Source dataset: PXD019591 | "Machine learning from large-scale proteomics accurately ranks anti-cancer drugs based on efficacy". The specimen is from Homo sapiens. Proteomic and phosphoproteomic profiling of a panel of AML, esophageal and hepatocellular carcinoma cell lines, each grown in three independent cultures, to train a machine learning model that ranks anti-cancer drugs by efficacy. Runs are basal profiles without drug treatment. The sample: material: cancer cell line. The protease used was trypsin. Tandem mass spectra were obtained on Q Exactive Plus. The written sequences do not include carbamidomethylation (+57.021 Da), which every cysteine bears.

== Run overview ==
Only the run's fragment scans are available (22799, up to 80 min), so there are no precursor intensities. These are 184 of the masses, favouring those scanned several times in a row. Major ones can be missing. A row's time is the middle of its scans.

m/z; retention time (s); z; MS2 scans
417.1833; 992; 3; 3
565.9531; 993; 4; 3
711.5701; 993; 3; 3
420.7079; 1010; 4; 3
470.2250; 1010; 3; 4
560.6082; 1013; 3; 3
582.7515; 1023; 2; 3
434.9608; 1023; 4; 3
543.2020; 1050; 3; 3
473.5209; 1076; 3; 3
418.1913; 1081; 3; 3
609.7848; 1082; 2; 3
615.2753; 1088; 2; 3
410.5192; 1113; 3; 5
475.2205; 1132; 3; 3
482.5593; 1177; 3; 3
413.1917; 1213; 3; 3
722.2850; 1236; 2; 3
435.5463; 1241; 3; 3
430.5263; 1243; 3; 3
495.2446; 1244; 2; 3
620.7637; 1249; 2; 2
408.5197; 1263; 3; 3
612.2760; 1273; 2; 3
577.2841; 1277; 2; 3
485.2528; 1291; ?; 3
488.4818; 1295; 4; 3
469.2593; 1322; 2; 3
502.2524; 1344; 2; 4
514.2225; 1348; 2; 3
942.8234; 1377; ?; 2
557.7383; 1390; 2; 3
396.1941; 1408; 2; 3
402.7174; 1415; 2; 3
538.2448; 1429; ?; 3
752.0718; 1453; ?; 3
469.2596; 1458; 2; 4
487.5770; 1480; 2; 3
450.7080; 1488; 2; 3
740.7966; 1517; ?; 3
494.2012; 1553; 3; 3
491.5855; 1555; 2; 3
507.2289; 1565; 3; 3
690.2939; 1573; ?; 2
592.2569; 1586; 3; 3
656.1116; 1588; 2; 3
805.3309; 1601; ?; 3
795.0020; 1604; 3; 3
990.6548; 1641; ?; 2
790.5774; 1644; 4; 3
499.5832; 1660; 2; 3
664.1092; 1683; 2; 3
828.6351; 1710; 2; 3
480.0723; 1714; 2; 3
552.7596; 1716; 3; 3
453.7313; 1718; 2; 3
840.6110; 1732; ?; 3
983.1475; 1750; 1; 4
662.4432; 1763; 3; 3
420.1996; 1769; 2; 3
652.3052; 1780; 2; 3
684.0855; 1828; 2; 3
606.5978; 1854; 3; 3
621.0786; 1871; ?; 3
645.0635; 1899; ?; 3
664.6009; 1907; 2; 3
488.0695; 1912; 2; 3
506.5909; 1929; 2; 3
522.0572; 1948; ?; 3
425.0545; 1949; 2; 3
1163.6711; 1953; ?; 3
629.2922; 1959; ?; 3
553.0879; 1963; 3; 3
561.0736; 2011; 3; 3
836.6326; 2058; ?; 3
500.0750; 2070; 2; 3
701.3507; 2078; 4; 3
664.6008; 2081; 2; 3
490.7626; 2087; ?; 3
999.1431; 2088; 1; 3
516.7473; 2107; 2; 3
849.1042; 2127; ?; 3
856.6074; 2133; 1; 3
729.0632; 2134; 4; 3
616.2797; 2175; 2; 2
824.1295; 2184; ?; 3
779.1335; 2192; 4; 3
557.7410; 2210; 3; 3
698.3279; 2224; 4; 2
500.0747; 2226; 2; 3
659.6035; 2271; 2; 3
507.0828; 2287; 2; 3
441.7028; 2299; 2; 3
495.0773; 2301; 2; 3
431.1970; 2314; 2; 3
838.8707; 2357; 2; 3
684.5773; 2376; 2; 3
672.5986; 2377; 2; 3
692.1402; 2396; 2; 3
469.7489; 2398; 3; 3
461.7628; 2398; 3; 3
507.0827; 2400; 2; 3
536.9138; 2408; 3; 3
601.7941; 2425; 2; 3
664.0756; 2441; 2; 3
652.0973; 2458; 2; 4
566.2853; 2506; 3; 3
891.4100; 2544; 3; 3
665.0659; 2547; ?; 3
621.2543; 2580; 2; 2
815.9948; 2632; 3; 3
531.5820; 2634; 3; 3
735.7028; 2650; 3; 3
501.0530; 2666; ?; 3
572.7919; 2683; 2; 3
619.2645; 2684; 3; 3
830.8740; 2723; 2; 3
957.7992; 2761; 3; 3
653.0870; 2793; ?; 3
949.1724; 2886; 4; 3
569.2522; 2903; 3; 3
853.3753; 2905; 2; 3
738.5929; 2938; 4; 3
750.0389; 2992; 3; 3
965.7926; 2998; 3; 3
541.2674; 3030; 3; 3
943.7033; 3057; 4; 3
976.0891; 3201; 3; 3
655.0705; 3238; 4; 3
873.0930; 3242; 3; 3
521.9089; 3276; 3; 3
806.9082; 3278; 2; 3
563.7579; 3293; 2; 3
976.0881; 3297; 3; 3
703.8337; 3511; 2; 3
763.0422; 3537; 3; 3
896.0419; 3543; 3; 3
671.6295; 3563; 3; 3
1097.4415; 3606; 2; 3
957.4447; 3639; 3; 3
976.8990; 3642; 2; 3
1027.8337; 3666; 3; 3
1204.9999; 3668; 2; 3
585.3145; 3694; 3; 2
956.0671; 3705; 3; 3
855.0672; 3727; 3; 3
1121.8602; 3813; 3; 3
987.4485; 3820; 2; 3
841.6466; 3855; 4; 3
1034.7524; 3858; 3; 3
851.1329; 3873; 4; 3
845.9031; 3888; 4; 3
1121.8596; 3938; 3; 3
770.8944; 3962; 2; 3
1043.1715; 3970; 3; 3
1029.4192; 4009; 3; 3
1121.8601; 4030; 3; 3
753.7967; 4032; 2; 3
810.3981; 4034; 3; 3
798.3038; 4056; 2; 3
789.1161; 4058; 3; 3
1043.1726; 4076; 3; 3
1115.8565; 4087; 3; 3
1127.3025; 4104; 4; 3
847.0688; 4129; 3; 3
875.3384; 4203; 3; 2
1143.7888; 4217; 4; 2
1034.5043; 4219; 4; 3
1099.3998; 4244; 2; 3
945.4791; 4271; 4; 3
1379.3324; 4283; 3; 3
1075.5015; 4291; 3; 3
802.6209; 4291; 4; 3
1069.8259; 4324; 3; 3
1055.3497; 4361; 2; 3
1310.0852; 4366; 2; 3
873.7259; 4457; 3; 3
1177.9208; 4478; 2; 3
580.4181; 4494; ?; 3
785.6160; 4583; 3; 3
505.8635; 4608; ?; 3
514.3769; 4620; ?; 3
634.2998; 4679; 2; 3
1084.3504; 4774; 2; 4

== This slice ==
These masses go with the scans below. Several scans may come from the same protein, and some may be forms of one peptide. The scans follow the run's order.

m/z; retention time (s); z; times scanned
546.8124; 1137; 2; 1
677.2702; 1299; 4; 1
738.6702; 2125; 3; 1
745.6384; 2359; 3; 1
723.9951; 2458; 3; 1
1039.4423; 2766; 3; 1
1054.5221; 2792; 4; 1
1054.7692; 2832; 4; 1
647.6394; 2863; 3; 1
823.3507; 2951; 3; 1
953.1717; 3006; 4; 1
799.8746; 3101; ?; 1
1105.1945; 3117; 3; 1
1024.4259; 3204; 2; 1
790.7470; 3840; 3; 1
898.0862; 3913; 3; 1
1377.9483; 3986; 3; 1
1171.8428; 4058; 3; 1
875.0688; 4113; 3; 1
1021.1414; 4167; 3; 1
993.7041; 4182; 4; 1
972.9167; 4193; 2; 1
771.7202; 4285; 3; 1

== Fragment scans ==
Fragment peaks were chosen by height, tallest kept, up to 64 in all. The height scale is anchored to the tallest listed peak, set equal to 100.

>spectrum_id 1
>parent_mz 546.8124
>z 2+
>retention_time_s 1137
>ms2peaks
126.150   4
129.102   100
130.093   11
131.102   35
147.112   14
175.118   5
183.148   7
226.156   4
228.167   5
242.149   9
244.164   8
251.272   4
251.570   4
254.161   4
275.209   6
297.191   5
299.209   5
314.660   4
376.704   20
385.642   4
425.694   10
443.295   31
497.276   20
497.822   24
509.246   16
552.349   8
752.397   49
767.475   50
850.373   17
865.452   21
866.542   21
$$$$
Sequence: unassigned

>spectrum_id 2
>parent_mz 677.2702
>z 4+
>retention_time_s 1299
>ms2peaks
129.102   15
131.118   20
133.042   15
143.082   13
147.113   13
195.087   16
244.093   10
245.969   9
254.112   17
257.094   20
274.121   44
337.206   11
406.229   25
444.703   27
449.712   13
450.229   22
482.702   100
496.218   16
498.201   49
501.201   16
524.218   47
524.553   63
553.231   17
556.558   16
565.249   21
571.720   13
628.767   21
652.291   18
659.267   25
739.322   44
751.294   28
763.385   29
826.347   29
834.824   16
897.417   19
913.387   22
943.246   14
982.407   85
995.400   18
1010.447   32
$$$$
Sequence: HGPSSSHM(ox)HNTGADS(ph)PSCSNGVASTK (0.85)
What each peak is: 129.102 y(1)-H2O, 133.042 immonium C(cam), 147.113 y(1), 195.087 b(2), 406.229 y(4), 553.231 b(6), 659.267 b(13) 2+, 751.294 b(15)-H3PO4 2+, 763.385 y(8), 1010.447 y(10)

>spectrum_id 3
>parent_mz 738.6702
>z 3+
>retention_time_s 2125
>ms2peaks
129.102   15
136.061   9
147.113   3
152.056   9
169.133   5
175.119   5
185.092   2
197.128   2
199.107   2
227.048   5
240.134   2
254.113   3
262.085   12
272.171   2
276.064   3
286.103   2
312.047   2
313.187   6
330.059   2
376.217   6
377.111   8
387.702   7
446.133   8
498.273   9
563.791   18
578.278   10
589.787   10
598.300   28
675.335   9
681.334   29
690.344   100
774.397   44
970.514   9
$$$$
Sequence: TCDSITPSKSS(ph)PVPVSDTQK (0.60); else TCDSIT(ph)PSKSSPVPVSDTQK (0.10); else TCDSITPSKS(ph)SPVPVSDTQK (0.10); else TCDS(ph)ITPSKSSPVPVSDTQK (0.05)
Same sequence; the site is what is uncertain.
What each peak is, assuming the first: 129.102 y(1)-H2O, 147.113 y(1), 262.085 b(2), 313.187 internal PSK, 376.217 y(3), 377.111 b(3), 387.702 y(7) 2+, 446.133 b(4)-H2O, 563.791 y(11)-H3PO4 2+, 578.278 y(5), 774.397 y(7), 970.514 y(9)

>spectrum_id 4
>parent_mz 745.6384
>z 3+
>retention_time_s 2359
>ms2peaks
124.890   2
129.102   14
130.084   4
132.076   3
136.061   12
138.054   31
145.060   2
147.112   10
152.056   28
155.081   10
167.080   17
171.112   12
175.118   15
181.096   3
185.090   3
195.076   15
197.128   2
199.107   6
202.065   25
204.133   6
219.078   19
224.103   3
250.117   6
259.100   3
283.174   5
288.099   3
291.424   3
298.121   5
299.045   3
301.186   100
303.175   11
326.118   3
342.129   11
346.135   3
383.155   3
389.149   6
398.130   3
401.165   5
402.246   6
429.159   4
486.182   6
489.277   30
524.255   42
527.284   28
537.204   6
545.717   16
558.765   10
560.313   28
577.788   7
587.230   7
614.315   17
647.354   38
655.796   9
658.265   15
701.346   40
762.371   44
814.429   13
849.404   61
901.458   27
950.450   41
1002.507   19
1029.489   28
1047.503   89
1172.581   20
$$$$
Sequence: MSPMGTASGSNS(ph)PTSDSASVQR (0.65); else MS(ph)PMGTASGSNSPTSDSASVQR (0.25); else MSPMGTASGS(ph)NSPTSDSASVQR (0.05)
Same sequence; the site is what is uncertain.
What each peak is, assuming the first: 145.060 internal SG, 167.080 internal SP-H2O, 171.112 internal PT-CO, 175.118 y(1), 181.096 internal PT-H2O, 185.090 internal SP, 199.107 internal PT, 219.078 b(2), 259.100 internal GSN, 298.121 b(3)-H2O, 303.175 y(2), 346.135 internal SGSN, 401.165 internal PTSD, 402.246 y(3), 429.159 b(4)-H2O, 486.182 b(5)-H2O, 489.277 y(4), 524.255 y(10) 2+, 558.765 y(11)-H3PO4 2+, 560.313 y(5), 587.230 b(6)-H2O, 658.265 b(7)-H2O, 762.371 y(7), 849.404 y(8), 950.450 y(9), 1029.489 y(10)-H2O, 1047.503 y(10)

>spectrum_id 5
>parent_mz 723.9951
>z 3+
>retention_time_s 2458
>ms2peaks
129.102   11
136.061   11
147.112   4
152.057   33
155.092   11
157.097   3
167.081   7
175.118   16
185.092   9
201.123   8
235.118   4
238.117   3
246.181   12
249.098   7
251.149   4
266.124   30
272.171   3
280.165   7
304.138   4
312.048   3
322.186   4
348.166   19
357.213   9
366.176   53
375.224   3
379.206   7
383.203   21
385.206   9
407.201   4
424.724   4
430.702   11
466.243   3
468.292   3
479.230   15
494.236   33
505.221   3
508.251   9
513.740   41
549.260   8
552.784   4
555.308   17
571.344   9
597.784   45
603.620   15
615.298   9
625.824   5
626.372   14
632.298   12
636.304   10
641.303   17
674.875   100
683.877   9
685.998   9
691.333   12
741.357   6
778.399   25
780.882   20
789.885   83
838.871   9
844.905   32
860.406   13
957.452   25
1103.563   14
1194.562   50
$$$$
Sequence: DLHQPSLSPAS(ph)PHSQGFER (0.99)
What each peak is: 157.097 internal PS-CO, 167.081 internal PS-H2O, 175.118 y(1), 185.092 internal PS, 201.123 a(2), 235.118 internal PH, 251.149 internal LH, 266.124 internal HQ, 348.166 b(3)-H2O, 366.176 b(3), 379.206 internal LHQ, 385.206 internal PSLS, 430.702 y(7) 2+, 466.243 a(4), 479.230 y(8) 2+, 494.236 b(4), 508.251 y(4), 513.740 y(9)-H3PO4 2+, 549.260 y(10)-H3PO4 2+, 597.784 y(11)-H3PO4 2+, 636.304 y(5), 641.303 y(12)-H3PO4 2+, 691.333 prec-H3PO4 3+, 741.357 y(14)-H3PO4 2+, 789.885 y(15)-H3PO4 2+, 838.871 y(15) 2+, 860.406 y(7), 957.452 y(8), 1194.562 y(11)-H3PO4

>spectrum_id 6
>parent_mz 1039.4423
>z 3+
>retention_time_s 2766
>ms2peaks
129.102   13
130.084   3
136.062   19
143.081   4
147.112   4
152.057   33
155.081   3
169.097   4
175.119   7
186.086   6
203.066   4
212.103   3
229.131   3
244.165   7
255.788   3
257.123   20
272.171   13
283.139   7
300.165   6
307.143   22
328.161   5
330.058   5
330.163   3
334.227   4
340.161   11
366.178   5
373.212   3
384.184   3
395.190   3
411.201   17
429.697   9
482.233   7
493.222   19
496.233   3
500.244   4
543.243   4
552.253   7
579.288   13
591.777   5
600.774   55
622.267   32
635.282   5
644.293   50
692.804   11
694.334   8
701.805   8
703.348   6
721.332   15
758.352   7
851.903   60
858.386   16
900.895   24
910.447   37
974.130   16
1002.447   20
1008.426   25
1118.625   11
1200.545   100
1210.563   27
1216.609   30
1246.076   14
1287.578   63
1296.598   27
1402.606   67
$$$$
Sequence: AAGGATAGS(ph)RQPS(ph)VETLDSPTGSHVEWCK (0.60); else AAGGATAGS(ph)RQPSVET(ph)LDSPTGSHVEWCK (0.20); else AAGGAT(ph)AGSRQPS(ph)VETLDSPTGSHVEWCK (0.10)
Same sequence; the site is what is uncertain.
What each peak is, assuming the first: 129.102 y(1)-H2O, 130.084 y(1)-NH3, 143.081 b(2), 147.112 y(1), 186.086 internal AGG, 203.066 internal DS, 229.131 a(4), 257.123 b(4), 300.165 a(5), 307.143 y(2), 328.161 b(5), 330.163 internal VET, 366.178 internal HVE, 411.201 b(6)-H2O, 429.697 y(6) 2+, 482.233 b(7)-H2O, 493.222 y(3), 500.244 b(7), 543.243 y(9)-H2O 2+, 552.253 y(9) 2+, 579.288 internal PTGSHV, 591.777 y(10)-H2O 2+, 600.774 y(10) 2+, 622.267 y(4), 635.282 y(11)-H2O 2+, 644.293 y(11) 2+, 692.804 y(12)-H2O 2+, 701.805 y(12) 2+, 721.332 y(5), 758.352 y(13) 2+, 858.386 y(6), 910.447 b(11)-H3PO4, 1002.447 y(8), 1008.426 b(11), 1200.545 y(10), 1287.578 y(11), 1402.606 y(12)

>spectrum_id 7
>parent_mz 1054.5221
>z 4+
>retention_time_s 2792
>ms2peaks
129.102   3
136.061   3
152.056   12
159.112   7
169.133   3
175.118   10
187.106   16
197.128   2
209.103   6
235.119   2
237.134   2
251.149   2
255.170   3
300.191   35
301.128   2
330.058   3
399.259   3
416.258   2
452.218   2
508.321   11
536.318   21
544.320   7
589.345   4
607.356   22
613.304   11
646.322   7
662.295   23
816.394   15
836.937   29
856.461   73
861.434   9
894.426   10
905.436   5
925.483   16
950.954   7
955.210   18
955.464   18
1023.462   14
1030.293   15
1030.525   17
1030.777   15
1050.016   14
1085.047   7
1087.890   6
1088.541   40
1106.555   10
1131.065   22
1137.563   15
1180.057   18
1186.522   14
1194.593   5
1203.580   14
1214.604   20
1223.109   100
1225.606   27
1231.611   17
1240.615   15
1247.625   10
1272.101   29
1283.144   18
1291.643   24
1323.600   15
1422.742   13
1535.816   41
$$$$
Sequence: SVLVHAGSQGQSSALLHPSPTNQQASPVIHYS(ph)PTNQQLR (0.90)
What each peak is: 159.112 a(2), 169.133 internal PV-CO, 175.118 y(1), 187.106 b(2), 197.128 internal PV, 209.103 internal HA, 235.119 internal HP, 237.134 internal VH, 251.149 internal LH, 300.191 b(3), 301.128 internal HY, 399.259 b(4), 416.258 y(3), 508.321 a(5), 536.318 b(5), 544.320 y(4), 589.345 b(6)-H2O, 607.356 b(6), 613.304 y(10)-H3PO4 2+, 646.322 b(14)-H2O 2+, 662.295 y(10) 2+, 836.937 b(17) 2+, 856.461 y(7), 925.483 y(8)-H3PO4, 950.954 y(16)-H2O 2+, 1023.462 y(8), 1050.016 prec-H2O 4+, 1085.047 b(22) 2+, 1088.541 y(9)-H3PO4, 1131.065 y(20)-H3PO4 2+, 1180.057 y(20) 2+, 1186.522 y(9), 1203.580 y(33) 3+, 1223.109 y(22)-H3PO4 2+, 1225.606 y(10)-H3PO4, 1272.101 y(22) 2+, 1283.144 b(26)-H2O 2+, 1291.643 b(14)-H2O, 1422.742 b(15), 1535.816 b(16)

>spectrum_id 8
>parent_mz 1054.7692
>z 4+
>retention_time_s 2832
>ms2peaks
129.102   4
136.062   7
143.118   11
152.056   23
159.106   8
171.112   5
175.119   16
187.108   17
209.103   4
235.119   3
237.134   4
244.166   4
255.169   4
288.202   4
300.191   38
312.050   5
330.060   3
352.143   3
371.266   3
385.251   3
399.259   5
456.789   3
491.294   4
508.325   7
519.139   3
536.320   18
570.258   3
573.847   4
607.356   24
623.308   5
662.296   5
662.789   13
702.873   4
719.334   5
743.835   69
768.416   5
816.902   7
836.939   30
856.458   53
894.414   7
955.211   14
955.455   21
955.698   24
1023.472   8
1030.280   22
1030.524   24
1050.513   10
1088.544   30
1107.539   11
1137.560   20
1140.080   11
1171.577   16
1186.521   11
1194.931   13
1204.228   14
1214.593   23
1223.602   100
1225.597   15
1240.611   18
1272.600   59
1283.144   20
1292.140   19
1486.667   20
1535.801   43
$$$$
Relative to scan 7, the neutral mass is about 0.99 Da heavier. Shared peaks include scan 7's b(6), b(16), b(17) 2+, y(1), y(7), y(8), y(9) and y(10) 2+. Shifted by that mass, divided by the ion's charge: scan 7's y(22) 2+ to 1272.600.
Sequence: SVLVHAGSQGQSSALLHPSPTN(deam)QQASPVIHYS(ph)PTNQQLR (0.60); else SVLVHAGSQGQSSALLHPSPTNQ(deam)QASPVIHYS(ph)PTNQQLR (0.15); else SVLVHAGSQGQSSALLHPSPTNQQ(deam)ASPVIHYS(ph)PTNQQLR (0.15)
What each peak is, assuming the first: 175.119 y(1), 187.108 b(2), 209.103 internal HA, 235.119 internal HP, 237.134 internal VH, 288.202 y(2), 300.191 b(3), 371.266 a(4), 399.259 b(4), 508.325 a(5), 536.320 b(5), 607.356 b(6), 662.296 y(10) 2+, 702.873 b(15)-H2O 2+, 768.416 b(16) 2+, 816.902 y(13) 2+, 836.939 b(17) 2+, 856.458 y(7), 894.414 y(23) 3+, 1023.472 y(8), 1030.280 prec-H3PO4 4+, 1030.524 prec-H3PO4 4+ 13C, 1050.513 prec-NH3 4+, 1088.544 y(9)-H3PO4, 1186.521 y(9), 1223.602 y(22)-H3PO4 2+, 1225.597 y(10)-H3PO4, 1240.611 b(25)-NH3 2+, 1272.600 y(22) 2+, 1292.140 y(23)-H3PO4 2+, 1535.801 b(16)

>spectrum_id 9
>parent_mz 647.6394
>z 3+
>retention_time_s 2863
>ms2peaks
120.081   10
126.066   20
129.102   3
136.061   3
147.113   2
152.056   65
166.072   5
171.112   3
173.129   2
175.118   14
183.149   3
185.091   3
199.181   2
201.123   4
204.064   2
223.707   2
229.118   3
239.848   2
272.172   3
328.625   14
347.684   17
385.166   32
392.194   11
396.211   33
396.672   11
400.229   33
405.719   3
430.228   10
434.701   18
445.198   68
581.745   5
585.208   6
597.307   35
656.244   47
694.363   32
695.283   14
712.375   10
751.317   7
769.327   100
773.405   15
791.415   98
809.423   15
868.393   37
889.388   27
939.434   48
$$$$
Sequence: HSCAEALVALPPGAS(ph)PQR (0.99)
What each peak is: 171.112 internal VA, 175.118 y(1), 328.625 b(6) 2+, 347.684 y(7)-H3PO4 2+, 385.166 b(7) 2+, 396.211 y(8)-H3PO4 2+, 396.672 y(7) 2+, 400.229 y(3), 434.701 b(8) 2+, 445.198 y(8) 2+, 585.208 b(5), 597.307 y(6)-H3PO4, 656.244 b(6), 694.363 y(7)-H3PO4, 695.283 y(6), 751.317 b(7)-H2O, 769.327 b(7), 791.415 y(8)-H3PO4, 868.393 b(8), 889.388 y(8), 939.434 b(9)

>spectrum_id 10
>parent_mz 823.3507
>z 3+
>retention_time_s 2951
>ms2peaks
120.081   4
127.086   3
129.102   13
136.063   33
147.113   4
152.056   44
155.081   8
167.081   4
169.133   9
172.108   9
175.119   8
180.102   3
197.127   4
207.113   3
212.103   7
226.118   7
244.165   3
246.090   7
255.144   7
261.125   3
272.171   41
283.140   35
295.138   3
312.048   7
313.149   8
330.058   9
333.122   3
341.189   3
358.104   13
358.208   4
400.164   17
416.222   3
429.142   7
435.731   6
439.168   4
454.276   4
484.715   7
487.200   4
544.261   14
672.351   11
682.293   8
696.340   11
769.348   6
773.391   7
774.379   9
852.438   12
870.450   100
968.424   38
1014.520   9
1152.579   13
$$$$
Sequence: MNSPSQSSPGMNPGQPTSMLS(ph)PR (0.90)
What each peak is: 127.086 internal PG-CO, 155.081 internal PG, 175.119 y(1), 212.103 internal NP, 226.118 internal QP, 246.090 b(2), 255.144 y(2)-NH3, 272.171 y(2), 283.140 internal PGQ, 295.138 internal PSQ-H2O, 313.149 internal PSQ, 333.122 b(3), 341.189 y(3)-H3PO4, 400.164 internal PGMN, 435.731 y(8)-H3PO4 2+, 439.168 y(3), 454.276 y(4)-H3PO4, 484.715 y(8) 2+, 672.351 y(6)-H3PO4, 773.391 y(7)-H3PO4, 870.450 y(8)-H3PO4, 968.424 y(8), 1152.579 y(11)-H3PO4

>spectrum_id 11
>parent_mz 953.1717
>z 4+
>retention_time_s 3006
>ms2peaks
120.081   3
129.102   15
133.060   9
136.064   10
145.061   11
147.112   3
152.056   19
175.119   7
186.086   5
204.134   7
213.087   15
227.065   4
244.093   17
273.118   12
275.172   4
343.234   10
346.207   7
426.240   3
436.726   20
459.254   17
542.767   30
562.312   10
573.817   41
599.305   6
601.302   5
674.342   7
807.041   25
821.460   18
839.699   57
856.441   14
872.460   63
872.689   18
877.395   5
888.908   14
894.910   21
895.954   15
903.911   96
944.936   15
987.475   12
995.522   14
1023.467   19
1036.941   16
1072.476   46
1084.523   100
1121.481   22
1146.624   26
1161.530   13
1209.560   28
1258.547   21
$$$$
Sequence: KYTLENKEEGS(ph)LS(ph)DTEADAVSGQLPDPTTNPSAGK (0.10); else KY(ph)TLENKEEGS(ph)LSDTEADAVSGQLPDPTTNPSAGK (0.10); else KYT(ph)LENKEEGS(ph)LSDTEADAVSGQLPDPTTNPSAGK (0.10); else KY(ph)TLENKEEGSLS(ph)DTEADAVSGQLPDPTTNPSAGK (0.10)
Same sequence; the site is what is uncertain.
What each peak is, assuming the first: 129.102 y(1)-H2O, 147.112 y(1), 204.134 y(2), 273.118 internal SGQ, 275.172 y(3), 436.726 y(9) 2+, 459.254 y(5), 542.767 y(11) 2+, 599.305 y(12) 2+, 674.342 y(7), 987.475 y(10), 1036.941 b(18)-H3PO4 2+, 1084.523 y(11)

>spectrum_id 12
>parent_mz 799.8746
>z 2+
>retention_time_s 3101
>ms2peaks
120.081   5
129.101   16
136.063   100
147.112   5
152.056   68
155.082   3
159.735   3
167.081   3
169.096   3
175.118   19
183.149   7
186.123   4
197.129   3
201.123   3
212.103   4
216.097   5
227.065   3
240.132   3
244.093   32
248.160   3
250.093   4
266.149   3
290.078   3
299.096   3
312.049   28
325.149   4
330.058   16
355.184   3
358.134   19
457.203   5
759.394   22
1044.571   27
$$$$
Sequence: NENVATLSVSS(ph)LER (0.30); else NENVATLS(ph)VSSLER (0.30); else NENVATLSVS(ph)SLER (0.30)
Same sequence; the site is what is uncertain.
What each peak is, assuming the first: 175.118 y(1), 216.097 a(2), 227.065 b(2)-NH3, 244.093 b(2), 358.134 b(3), 457.203 b(4), 759.394 y(7)-H3PO4, 1044.571 y(10)-H3PO4

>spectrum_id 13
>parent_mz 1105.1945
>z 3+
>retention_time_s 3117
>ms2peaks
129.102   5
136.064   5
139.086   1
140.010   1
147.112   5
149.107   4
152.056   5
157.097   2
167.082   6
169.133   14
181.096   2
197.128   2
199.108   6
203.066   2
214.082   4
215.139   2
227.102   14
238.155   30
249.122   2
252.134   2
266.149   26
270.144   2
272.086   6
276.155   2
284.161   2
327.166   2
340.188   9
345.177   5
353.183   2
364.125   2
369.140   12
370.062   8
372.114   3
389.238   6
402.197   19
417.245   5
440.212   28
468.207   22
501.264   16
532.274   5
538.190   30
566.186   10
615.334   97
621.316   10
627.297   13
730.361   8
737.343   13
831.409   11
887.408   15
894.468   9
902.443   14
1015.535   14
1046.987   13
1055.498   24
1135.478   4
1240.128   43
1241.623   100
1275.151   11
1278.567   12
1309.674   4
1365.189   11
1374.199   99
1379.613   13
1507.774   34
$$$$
Sequence: SDS(ph)PVPTAPTSGGPKPSTASAVPELATDPELEK (0.85)
What each peak is: 129.102 y(1)-H2O, 147.112 y(1), 169.133 internal PV-CO, 181.096 internal PT-H2O, 197.128 internal PV, 199.108 internal PT, 203.066 b(2), 227.102 internal PE, 252.134 internal PTA-H2O, 270.144 internal PTA, 272.086 b(3)-H3PO4, 276.155 y(2), 340.188 internal PEL, 364.125 internal S(ph)PV, 369.140 b(4)-H3PO4, 370.062 b(3), 389.238 y(3), 468.207 b(5)-H3PO4, 538.190 a(5), 566.186 b(5), 615.334 y(5), 621.316 y(11) 2+, 627.297 internal PELATD, 730.361 y(6), 737.343 b(8)-H3PO4, 831.409 y(7), 902.443 y(8), 1015.535 y(9), 1240.128 y(25) 2+, 1241.623 y(11)

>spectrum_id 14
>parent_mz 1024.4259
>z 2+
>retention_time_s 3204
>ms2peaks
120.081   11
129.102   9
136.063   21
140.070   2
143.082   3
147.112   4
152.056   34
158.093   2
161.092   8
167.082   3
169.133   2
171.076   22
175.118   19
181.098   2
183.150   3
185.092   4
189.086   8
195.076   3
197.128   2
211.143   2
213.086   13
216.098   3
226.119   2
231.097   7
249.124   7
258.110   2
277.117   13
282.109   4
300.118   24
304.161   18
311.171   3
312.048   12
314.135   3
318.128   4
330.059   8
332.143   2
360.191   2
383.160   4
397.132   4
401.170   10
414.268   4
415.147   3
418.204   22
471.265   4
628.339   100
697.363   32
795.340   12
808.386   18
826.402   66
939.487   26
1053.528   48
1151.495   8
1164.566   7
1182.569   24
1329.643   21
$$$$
Sequence: STETSDFENIES(ph)PLNER (0.99)
What each peak is: 120.081 immonium F, 158.093 y(1)-NH3, 161.092 a(2), 171.076 b(2)-H2O, 175.118 y(1), 183.150 internal PL-CO, 189.086 b(2), 211.143 internal PL, 213.086 internal TE-H2O, 231.097 internal TE, 249.124 internal FE-CO, 277.117 internal FE, 300.118 b(3)-H2O, 304.161 y(2), 314.135 internal TET-H2O, 318.128 b(3), 332.143 internal TET, 418.204 y(3), 628.339 y(5), 697.363 y(6)-H3PO4, 795.340 y(6), 826.402 y(7)-H3PO4, 939.487 y(8)-H3PO4, 1053.528 y(9)-H3PO4, 1151.495 y(9), 1182.569 y(10)-H3PO4, 1329.643 y(11)-H3PO4

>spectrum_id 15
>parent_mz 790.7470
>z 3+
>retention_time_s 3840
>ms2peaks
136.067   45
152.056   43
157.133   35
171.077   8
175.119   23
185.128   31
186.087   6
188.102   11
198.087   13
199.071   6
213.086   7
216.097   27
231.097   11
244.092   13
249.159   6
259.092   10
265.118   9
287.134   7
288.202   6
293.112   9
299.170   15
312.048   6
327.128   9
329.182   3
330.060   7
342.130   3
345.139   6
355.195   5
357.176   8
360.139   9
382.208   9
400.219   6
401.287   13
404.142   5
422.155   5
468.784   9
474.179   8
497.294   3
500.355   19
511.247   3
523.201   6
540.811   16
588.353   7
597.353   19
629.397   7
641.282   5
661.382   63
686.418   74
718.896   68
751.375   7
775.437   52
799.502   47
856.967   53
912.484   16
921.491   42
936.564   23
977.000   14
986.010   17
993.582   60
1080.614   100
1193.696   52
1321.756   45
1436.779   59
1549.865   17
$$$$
Sequence: LANTEEYIDGALSGHLGEVLIR (0.99)
What each peak is: 157.133 a(2), 175.119 y(1), 185.128 b(2), 186.087 internal AN, 188.102 internal NT-CO, 198.087 internal NT-H2O, 213.086 internal TE-H2O, 216.097 internal NT, 231.097 internal TE, 244.092 internal DGA, 259.092 internal EE, 265.118 internal EY-CO, 287.134 internal ANT, 288.202 y(2), 293.112 internal EY, 299.170 b(3), 327.128 internal NTE-H2O, 329.182 internal GALS, 342.130 internal TEE-H2O, 345.139 internal NTE, 357.176 internal IDGA, 360.139 internal TEE, 382.208 b(4)-H2O, 400.219 b(4), 401.287 y(3), 404.142 internal EEY-H2O, 422.155 internal EEY, 468.784 y(8) 2+, 474.179 internal NTEE, 497.294 y(9) 2+, 500.355 y(4), 511.247 b(5)-H2O, 523.201 internal TEEY, 540.811 y(10) 2+, 588.353 y(11)-H2O 2+, 597.353 y(11) 2+, 629.397 y(5), 641.282 b(6)-NH3, 661.382 y(13) 2+, 686.418 y(6), 718.896 y(14) 2+, 775.437 y(15) 2+, 799.502 y(7), 856.967 y(16) 2+, 912.484 y(17)-H2O 2+, 921.491 y(17) 2+, 936.564 y(8), 977.000 y(18)-H2O 2+, 986.010 y(18) 2+, 993.582 y(9), 1080.614 y(10), 1193.696 y(11), 1321.756 y(13), 1436.779 y(14), 1549.865 y(15)

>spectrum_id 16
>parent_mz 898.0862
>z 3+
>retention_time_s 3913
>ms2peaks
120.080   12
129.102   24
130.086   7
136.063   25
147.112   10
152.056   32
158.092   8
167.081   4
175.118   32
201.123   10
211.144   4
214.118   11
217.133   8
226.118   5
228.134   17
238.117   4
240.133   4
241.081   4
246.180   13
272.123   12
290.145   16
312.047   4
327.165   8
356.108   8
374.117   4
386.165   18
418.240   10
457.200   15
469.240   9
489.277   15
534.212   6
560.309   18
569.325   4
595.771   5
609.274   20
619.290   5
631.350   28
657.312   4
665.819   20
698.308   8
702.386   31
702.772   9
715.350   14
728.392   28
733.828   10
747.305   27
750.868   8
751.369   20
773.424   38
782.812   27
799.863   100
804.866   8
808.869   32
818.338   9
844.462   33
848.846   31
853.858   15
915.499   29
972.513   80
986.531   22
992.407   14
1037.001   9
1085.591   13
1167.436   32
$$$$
Sequence: KGS(ph)PCGEEELPSAAAAAAAAAAAAAATAR (0.98)
What each peak is: 158.092 y(1)-NH3, 175.118 y(1), 214.118 internal AAA, 327.165 internal PSAA, 418.240 y(4), 469.240 internal PSAAAA, 489.277 y(5), 560.309 y(6), 631.350 y(7), 698.308 b(14)-H3PO4 2+, 702.386 y(8), 702.772 b(13)-H2O 2+, 733.828 b(15)-H3PO4 2+, 747.305 b(14) 2+, 773.424 y(9), 782.812 b(15) 2+, 804.866 b(17)-H3PO4 2+, 818.338 b(16) 2+, 844.462 y(10), 853.858 b(17) 2+, 915.499 y(11), 986.531 y(12), 1167.436 b(10)

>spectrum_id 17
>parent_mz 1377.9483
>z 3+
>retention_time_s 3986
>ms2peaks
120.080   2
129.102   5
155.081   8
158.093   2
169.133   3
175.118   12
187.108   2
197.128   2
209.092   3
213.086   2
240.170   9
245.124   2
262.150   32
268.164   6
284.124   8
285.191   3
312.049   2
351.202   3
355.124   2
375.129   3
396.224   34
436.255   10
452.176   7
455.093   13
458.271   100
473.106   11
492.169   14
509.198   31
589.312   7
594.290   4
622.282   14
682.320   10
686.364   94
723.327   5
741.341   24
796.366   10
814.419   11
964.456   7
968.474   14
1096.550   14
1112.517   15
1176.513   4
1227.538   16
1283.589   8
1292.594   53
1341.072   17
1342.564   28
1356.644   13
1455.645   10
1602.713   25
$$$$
Sequence: (pyro)-QNEPGLQTEDVQKPPLQMDNSVFLDDDS(ph)NQPMPVSR (0.90)
What each peak is: 120.080 immonium F, 155.081 internal PG, 158.093 y(1)-NH3, 169.133 internal PV-CO, 175.118 y(1), 187.108 internal SV, 197.128 internal PV, 245.124 y(2)-NH3, 262.150 y(2), 268.164 internal PGL, 284.124 internal EPG, 355.124 b(3), 396.224 internal PGLQ, 436.255 internal PPLQ, 452.176 b(4), 458.271 y(4), 492.169 b(5)-NH3, 509.198 b(5), 589.312 y(5), 594.290 a(6), 622.282 b(6), 682.320 internal PPLQMD, 686.364 y(6), 814.419 y(7), 1112.517 y(10)-H3PO4, 1176.513 b(11)-H2O, 1227.538 y(11)-H3PO4, 1292.594 y(23)-H3PO4 2+, 1342.564 y(12)-H3PO4, 1356.644 y(24)-H3PO4 2+, 1455.645 y(13)-H3PO4

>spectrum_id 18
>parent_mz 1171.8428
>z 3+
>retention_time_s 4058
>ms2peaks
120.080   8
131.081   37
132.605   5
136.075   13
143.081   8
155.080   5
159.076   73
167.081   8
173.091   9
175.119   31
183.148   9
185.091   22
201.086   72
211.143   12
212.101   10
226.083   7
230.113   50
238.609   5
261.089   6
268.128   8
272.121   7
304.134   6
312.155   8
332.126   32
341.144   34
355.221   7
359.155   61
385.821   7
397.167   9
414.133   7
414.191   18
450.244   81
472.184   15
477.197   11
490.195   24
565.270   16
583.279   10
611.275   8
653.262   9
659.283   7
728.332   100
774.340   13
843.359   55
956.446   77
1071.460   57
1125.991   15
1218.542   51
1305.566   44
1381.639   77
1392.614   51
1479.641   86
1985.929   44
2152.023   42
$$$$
Sequence: SAAEMYGSVTEHPSPS(ph)PLLSSSFDLDYDFQR (0.55); else SAAEMYGSVTEHPS(ph)PSPLLSSSFDLDYDFQR (0.40)
Same sequence; the site is what is uncertain.
What each peak is, assuming the first: 120.080 immonium F, 131.081 a(2), 136.075 immonium Y, 143.081 internal AA, 159.076 b(2), 167.081 internal PS-H2O, 173.091 internal AE-CO, 175.119 y(1), 183.148 internal PL-CO, 185.091 internal PS, 201.086 internal AE, 211.143 internal PL, 212.101 b(3)-H2O, 230.113 b(3), 261.089 internal EM, 272.121 internal AAE, 332.126 internal AEM, 341.144 b(4)-H2O, 359.155 b(4), 450.244 y(3), 472.184 b(5)-H2O, 490.195 b(5), 565.270 y(4), 653.262 b(6), 728.332 y(5), 843.359 y(6), 956.446 y(7), 1071.460 y(8), 1125.991 y(19) 2+, 1218.542 y(9), 1305.566 y(10), 1392.614 y(11), 1479.641 y(12)

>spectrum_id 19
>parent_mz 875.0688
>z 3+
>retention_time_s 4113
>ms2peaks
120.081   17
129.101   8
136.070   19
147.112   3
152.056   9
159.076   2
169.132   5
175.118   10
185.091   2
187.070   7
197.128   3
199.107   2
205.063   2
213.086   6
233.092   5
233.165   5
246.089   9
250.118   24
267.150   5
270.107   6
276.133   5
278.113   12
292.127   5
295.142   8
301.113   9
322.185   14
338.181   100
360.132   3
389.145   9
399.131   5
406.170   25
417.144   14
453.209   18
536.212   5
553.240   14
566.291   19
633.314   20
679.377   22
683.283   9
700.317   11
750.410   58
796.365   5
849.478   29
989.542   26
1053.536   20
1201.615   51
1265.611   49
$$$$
Sequence: NYQFFIGENMNPDGM(ox)VALLDYR (0.99)
What each peak is: 120.081 immonium F, 159.076 internal GE-CO, 175.118 y(1), 185.091 internal PD-CO, 187.070 internal GE, 205.063 internal GM(ox), 213.086 internal PD, 246.089 internal NM, 250.118 a(2), 267.150 internal FF-CO, 270.107 internal PDG, 276.133 internal QF, 278.113 b(2), 292.127 internal YQ, 295.142 internal FF, 301.113 internal GEN, 338.181 y(2), 360.132 internal NMN, 389.145 b(3)-NH3, 406.170 b(3), 417.144 internal PDGM(ox), 453.209 y(3), 536.212 b(4)-NH3, 553.240 b(4), 566.291 y(4), 633.314 y(11) 2+, 679.377 y(5), 683.283 b(5)-NH3, 700.317 b(5), 750.410 y(6), 796.365 b(6)-NH3, 849.478 y(7), 989.542 y(9)-CH4SO, 1053.536 y(9), 1201.615 y(11)-CH4SO, 1265.611 y(11)

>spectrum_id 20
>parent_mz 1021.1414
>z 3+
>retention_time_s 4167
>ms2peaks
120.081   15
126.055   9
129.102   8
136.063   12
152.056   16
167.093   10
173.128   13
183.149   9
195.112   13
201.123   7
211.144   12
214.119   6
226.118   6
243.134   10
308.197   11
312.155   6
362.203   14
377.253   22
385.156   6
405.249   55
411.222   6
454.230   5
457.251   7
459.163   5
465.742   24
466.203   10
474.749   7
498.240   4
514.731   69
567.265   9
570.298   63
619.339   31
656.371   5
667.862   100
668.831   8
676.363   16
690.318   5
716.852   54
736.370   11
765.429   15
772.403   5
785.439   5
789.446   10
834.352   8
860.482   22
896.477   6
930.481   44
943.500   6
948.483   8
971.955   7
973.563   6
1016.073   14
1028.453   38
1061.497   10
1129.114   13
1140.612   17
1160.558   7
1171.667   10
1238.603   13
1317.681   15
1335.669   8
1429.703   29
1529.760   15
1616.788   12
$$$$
Sequence: SIDSDSLGMECIISGSAS(ph)PTLAINTVTNK (0.45); else SIDS(ph)DSLGMECIISGSASPTLAINTVTNK (0.15); else SIDSDS(ph)LGMECIISGSASPTLAINTVTNK (0.10); else S(ph)IDSDSLGMECIISGSASPTLAINTVTNK (0.10)
Same sequence; the site is what is uncertain.
What each peak is, assuming the first: 129.102 y(1)-H2O, 173.128 a(2), 201.123 b(2), 362.203 y(3), 656.371 y(13)-H3PO4 2+, 676.363 y(6), 789.446 y(7), 860.482 y(8), 973.563 y(9), 1171.667 y(11)

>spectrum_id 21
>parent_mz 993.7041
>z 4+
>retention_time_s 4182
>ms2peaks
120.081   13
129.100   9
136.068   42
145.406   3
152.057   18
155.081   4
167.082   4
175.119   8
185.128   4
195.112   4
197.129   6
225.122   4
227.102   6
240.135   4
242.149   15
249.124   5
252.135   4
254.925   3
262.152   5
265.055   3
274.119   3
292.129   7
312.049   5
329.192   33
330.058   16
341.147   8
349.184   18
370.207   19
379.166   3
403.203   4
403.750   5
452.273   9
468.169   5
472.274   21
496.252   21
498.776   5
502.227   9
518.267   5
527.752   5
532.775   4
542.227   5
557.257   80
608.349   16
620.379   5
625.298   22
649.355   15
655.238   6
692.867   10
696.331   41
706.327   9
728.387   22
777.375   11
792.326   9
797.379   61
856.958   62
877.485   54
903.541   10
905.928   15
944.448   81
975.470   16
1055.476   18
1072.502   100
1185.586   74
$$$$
Sequence: QIQPS(ph)PPWSYDQSYQYLGSIASPSVHPATPIS(ph)PGR (0.70); else QIQPSPPWS(ph)YDQSYQYLGSIASPSVHPATPIS(ph)PGR (0.10); else QIQPSPPWSYDQS(ph)YQYLGSIASPSVHPATPIS(ph)PGR (0.10)
Same sequence; the site is what is uncertain.
What each peak is, assuming the first: 175.119 y(1), 225.122 b(2)-NH3, 242.149 b(2), 329.192 y(3), 370.207 b(3), 518.267 internal PSVHP, 542.227 internal SYQY, 608.349 y(6)-H3PO4, 649.355 y(13)-H3PO4 2+, 692.867 y(14)-H3PO4 2+, 706.327 y(6), 728.387 y(15)-H3PO4 2+, 777.375 y(15) 2+, 856.958 y(18)-H3PO4 2+, 877.485 y(9)-H3PO4, 975.470 y(9)

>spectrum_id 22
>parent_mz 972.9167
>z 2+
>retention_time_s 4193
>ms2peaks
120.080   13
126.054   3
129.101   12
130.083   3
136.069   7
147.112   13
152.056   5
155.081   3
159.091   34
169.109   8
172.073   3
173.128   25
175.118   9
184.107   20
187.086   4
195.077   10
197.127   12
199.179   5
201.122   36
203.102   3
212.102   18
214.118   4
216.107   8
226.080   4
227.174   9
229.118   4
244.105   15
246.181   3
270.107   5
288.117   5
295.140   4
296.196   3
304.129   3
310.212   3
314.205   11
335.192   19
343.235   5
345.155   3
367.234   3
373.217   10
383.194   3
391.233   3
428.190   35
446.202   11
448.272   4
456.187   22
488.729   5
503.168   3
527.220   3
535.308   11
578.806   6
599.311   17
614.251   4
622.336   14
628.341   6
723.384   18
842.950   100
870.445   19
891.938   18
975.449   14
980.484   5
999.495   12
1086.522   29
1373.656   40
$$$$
Sequence: ETGWAS(ph)FSEFTSSLSTK (0.99)
What each peak is: 120.080 immonium F, 129.101 y(1)-H2O, 130.083 y(1)-NH3, 147.112 y(1), 159.091 immonium W, 203.102 a(2), 270.107 b(3)-H2O, 288.117 b(3), 335.192 y(3), 345.155 internal TGW, 448.272 y(4), 456.187 b(4)-H2O, 527.220 b(5)-H2O, 535.308 y(5), 614.251 b(6)-H3PO4, 622.336 y(6), 723.384 y(7), 870.445 y(8), 999.495 y(9), 1086.522 y(10), 1373.656 y(13)-H3PO4

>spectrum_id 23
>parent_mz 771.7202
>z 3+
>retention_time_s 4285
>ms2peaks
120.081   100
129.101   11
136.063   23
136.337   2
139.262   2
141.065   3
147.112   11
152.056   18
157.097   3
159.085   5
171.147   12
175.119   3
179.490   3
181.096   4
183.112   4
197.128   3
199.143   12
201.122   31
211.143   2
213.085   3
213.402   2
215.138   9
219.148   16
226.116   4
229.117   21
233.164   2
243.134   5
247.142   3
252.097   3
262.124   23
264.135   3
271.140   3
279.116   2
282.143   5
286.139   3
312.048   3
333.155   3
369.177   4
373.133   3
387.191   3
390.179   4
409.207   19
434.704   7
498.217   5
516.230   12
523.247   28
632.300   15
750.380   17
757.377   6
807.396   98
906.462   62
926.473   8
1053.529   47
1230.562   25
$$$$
Sequence: VEGTEPTTAFNLFVGNLNFN(deam)K (0.95)
What each peak is: 120.081 immonium F, 129.101 y(1)-H2O, 147.112 y(1), 157.097 internal VG, 201.122 a(2), 219.148 internal FV-CO, 229.117 b(2), 247.142 internal FV, 262.124 y(4) 2+, 271.140 internal VGN, 286.139 b(3), 333.155 internal AFN, 369.177 b(4)-H2O, 387.191 b(4), 409.207 y(3), 498.217 b(5)-H2O, 516.230 b(5), 523.247 y(4), 632.300 internal PTTAFN, 750.380 y(6), 807.396 y(7), 906.462 y(8), 1053.529 y(9)

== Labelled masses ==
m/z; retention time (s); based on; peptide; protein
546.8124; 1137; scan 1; no label; -
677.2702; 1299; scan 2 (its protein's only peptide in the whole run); HGPSSSHM(ox)HNTGADS(ph)PSCSNGVASTK; RANBP10 (rests on one peptide)
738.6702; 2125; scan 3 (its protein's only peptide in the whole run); TCDSITPSKSS(ph)PVPVSDTQK (site uncertain); NOL8 (rests on one peptide)
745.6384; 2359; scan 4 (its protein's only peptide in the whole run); MSPMGTASGSNS(ph)PTSDSASVQR (site uncertain); ZFAND5 (rests on one peptide)
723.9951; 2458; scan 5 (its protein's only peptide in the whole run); DLHQPSLSPAS(ph)PHSQGFER; OSBPL8 (rests on one peptide)
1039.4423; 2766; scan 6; AAGGATAGS(ph)RQPS(ph)VETLDSPTGSHVEWCK (site uncertain); MTMR1
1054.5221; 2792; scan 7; SVLVHAGSQGQSSALLHPSPTNQQASPVIHYS(ph)PTNQQLR; NFATC2
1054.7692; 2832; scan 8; SVLVHAGSQGQSSALLHPSPTN(deam)QQASPVIHYS(ph)PTNQQLR (uncertain); NFATC2
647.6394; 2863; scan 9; HSCAEALVALPPGAS(ph)PQR; NFATC2
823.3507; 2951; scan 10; MNSPSQSSPGMNPGQPTSMLS(ph)PR; NCOA2
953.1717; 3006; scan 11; KYTLENKEEGS(ph)LS(ph)DTEADAVSGQLPDPTTNPSAGK (only a guess); LRRC47, if the peptide is right
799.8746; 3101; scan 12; NENVATLSVSS(ph)LER (site uncertain); ADGRB1
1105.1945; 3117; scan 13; SDS(ph)PVPTAPTSGGPKPSTASAVPELATDPELEK; METTL3
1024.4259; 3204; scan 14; STETSDFENIES(ph)PLNER; USP47
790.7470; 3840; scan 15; LANTEEYIDGALSGHLGEVLIR; SNRPF
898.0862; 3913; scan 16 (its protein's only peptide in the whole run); KGS(ph)PCGEEELPSAAAAAAAAAAAAAATAR; EOMES (rests on one peptide)
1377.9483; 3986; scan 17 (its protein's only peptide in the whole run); (pyro)-QNEPGLQTEDVQKPPLQMDNSVFLDDDS(ph)NQPMPVSR; C1orf174 (rests on one peptide)
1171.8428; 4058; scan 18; SAAEMYGSVTEHPSPS(ph)PLLSSSFDLDYDFQR (site uncertain); HNRNPC
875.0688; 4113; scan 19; NYQFFIGENMNPDGM(ox)VALLDYR; TPT1
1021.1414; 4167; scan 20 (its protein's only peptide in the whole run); SIDSDSLGMECIISGSAS(ph)PTLAINTVTNK (site uncertain); FOXJ3 (rests on one peptide)
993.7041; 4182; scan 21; QIQPS(ph)PPWSYDQSYQYLGSIASPSVHPATPIS(ph)PGR (site uncertain); RUNX1
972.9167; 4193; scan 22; ETGWAS(ph)FSEFTSSLSTK; PPP6R3
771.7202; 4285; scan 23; VEGTEPTTAFNLFVGNLNFN(deam)K; NCL

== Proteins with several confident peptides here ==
- Scans 7, 8 and 9: 2 peptides of Nuclear factor of activated T-cells, cytoplasmic 2 (NFATC2, Q13469). These scans cover residues 254-271 and 783-821 of its 925 residues.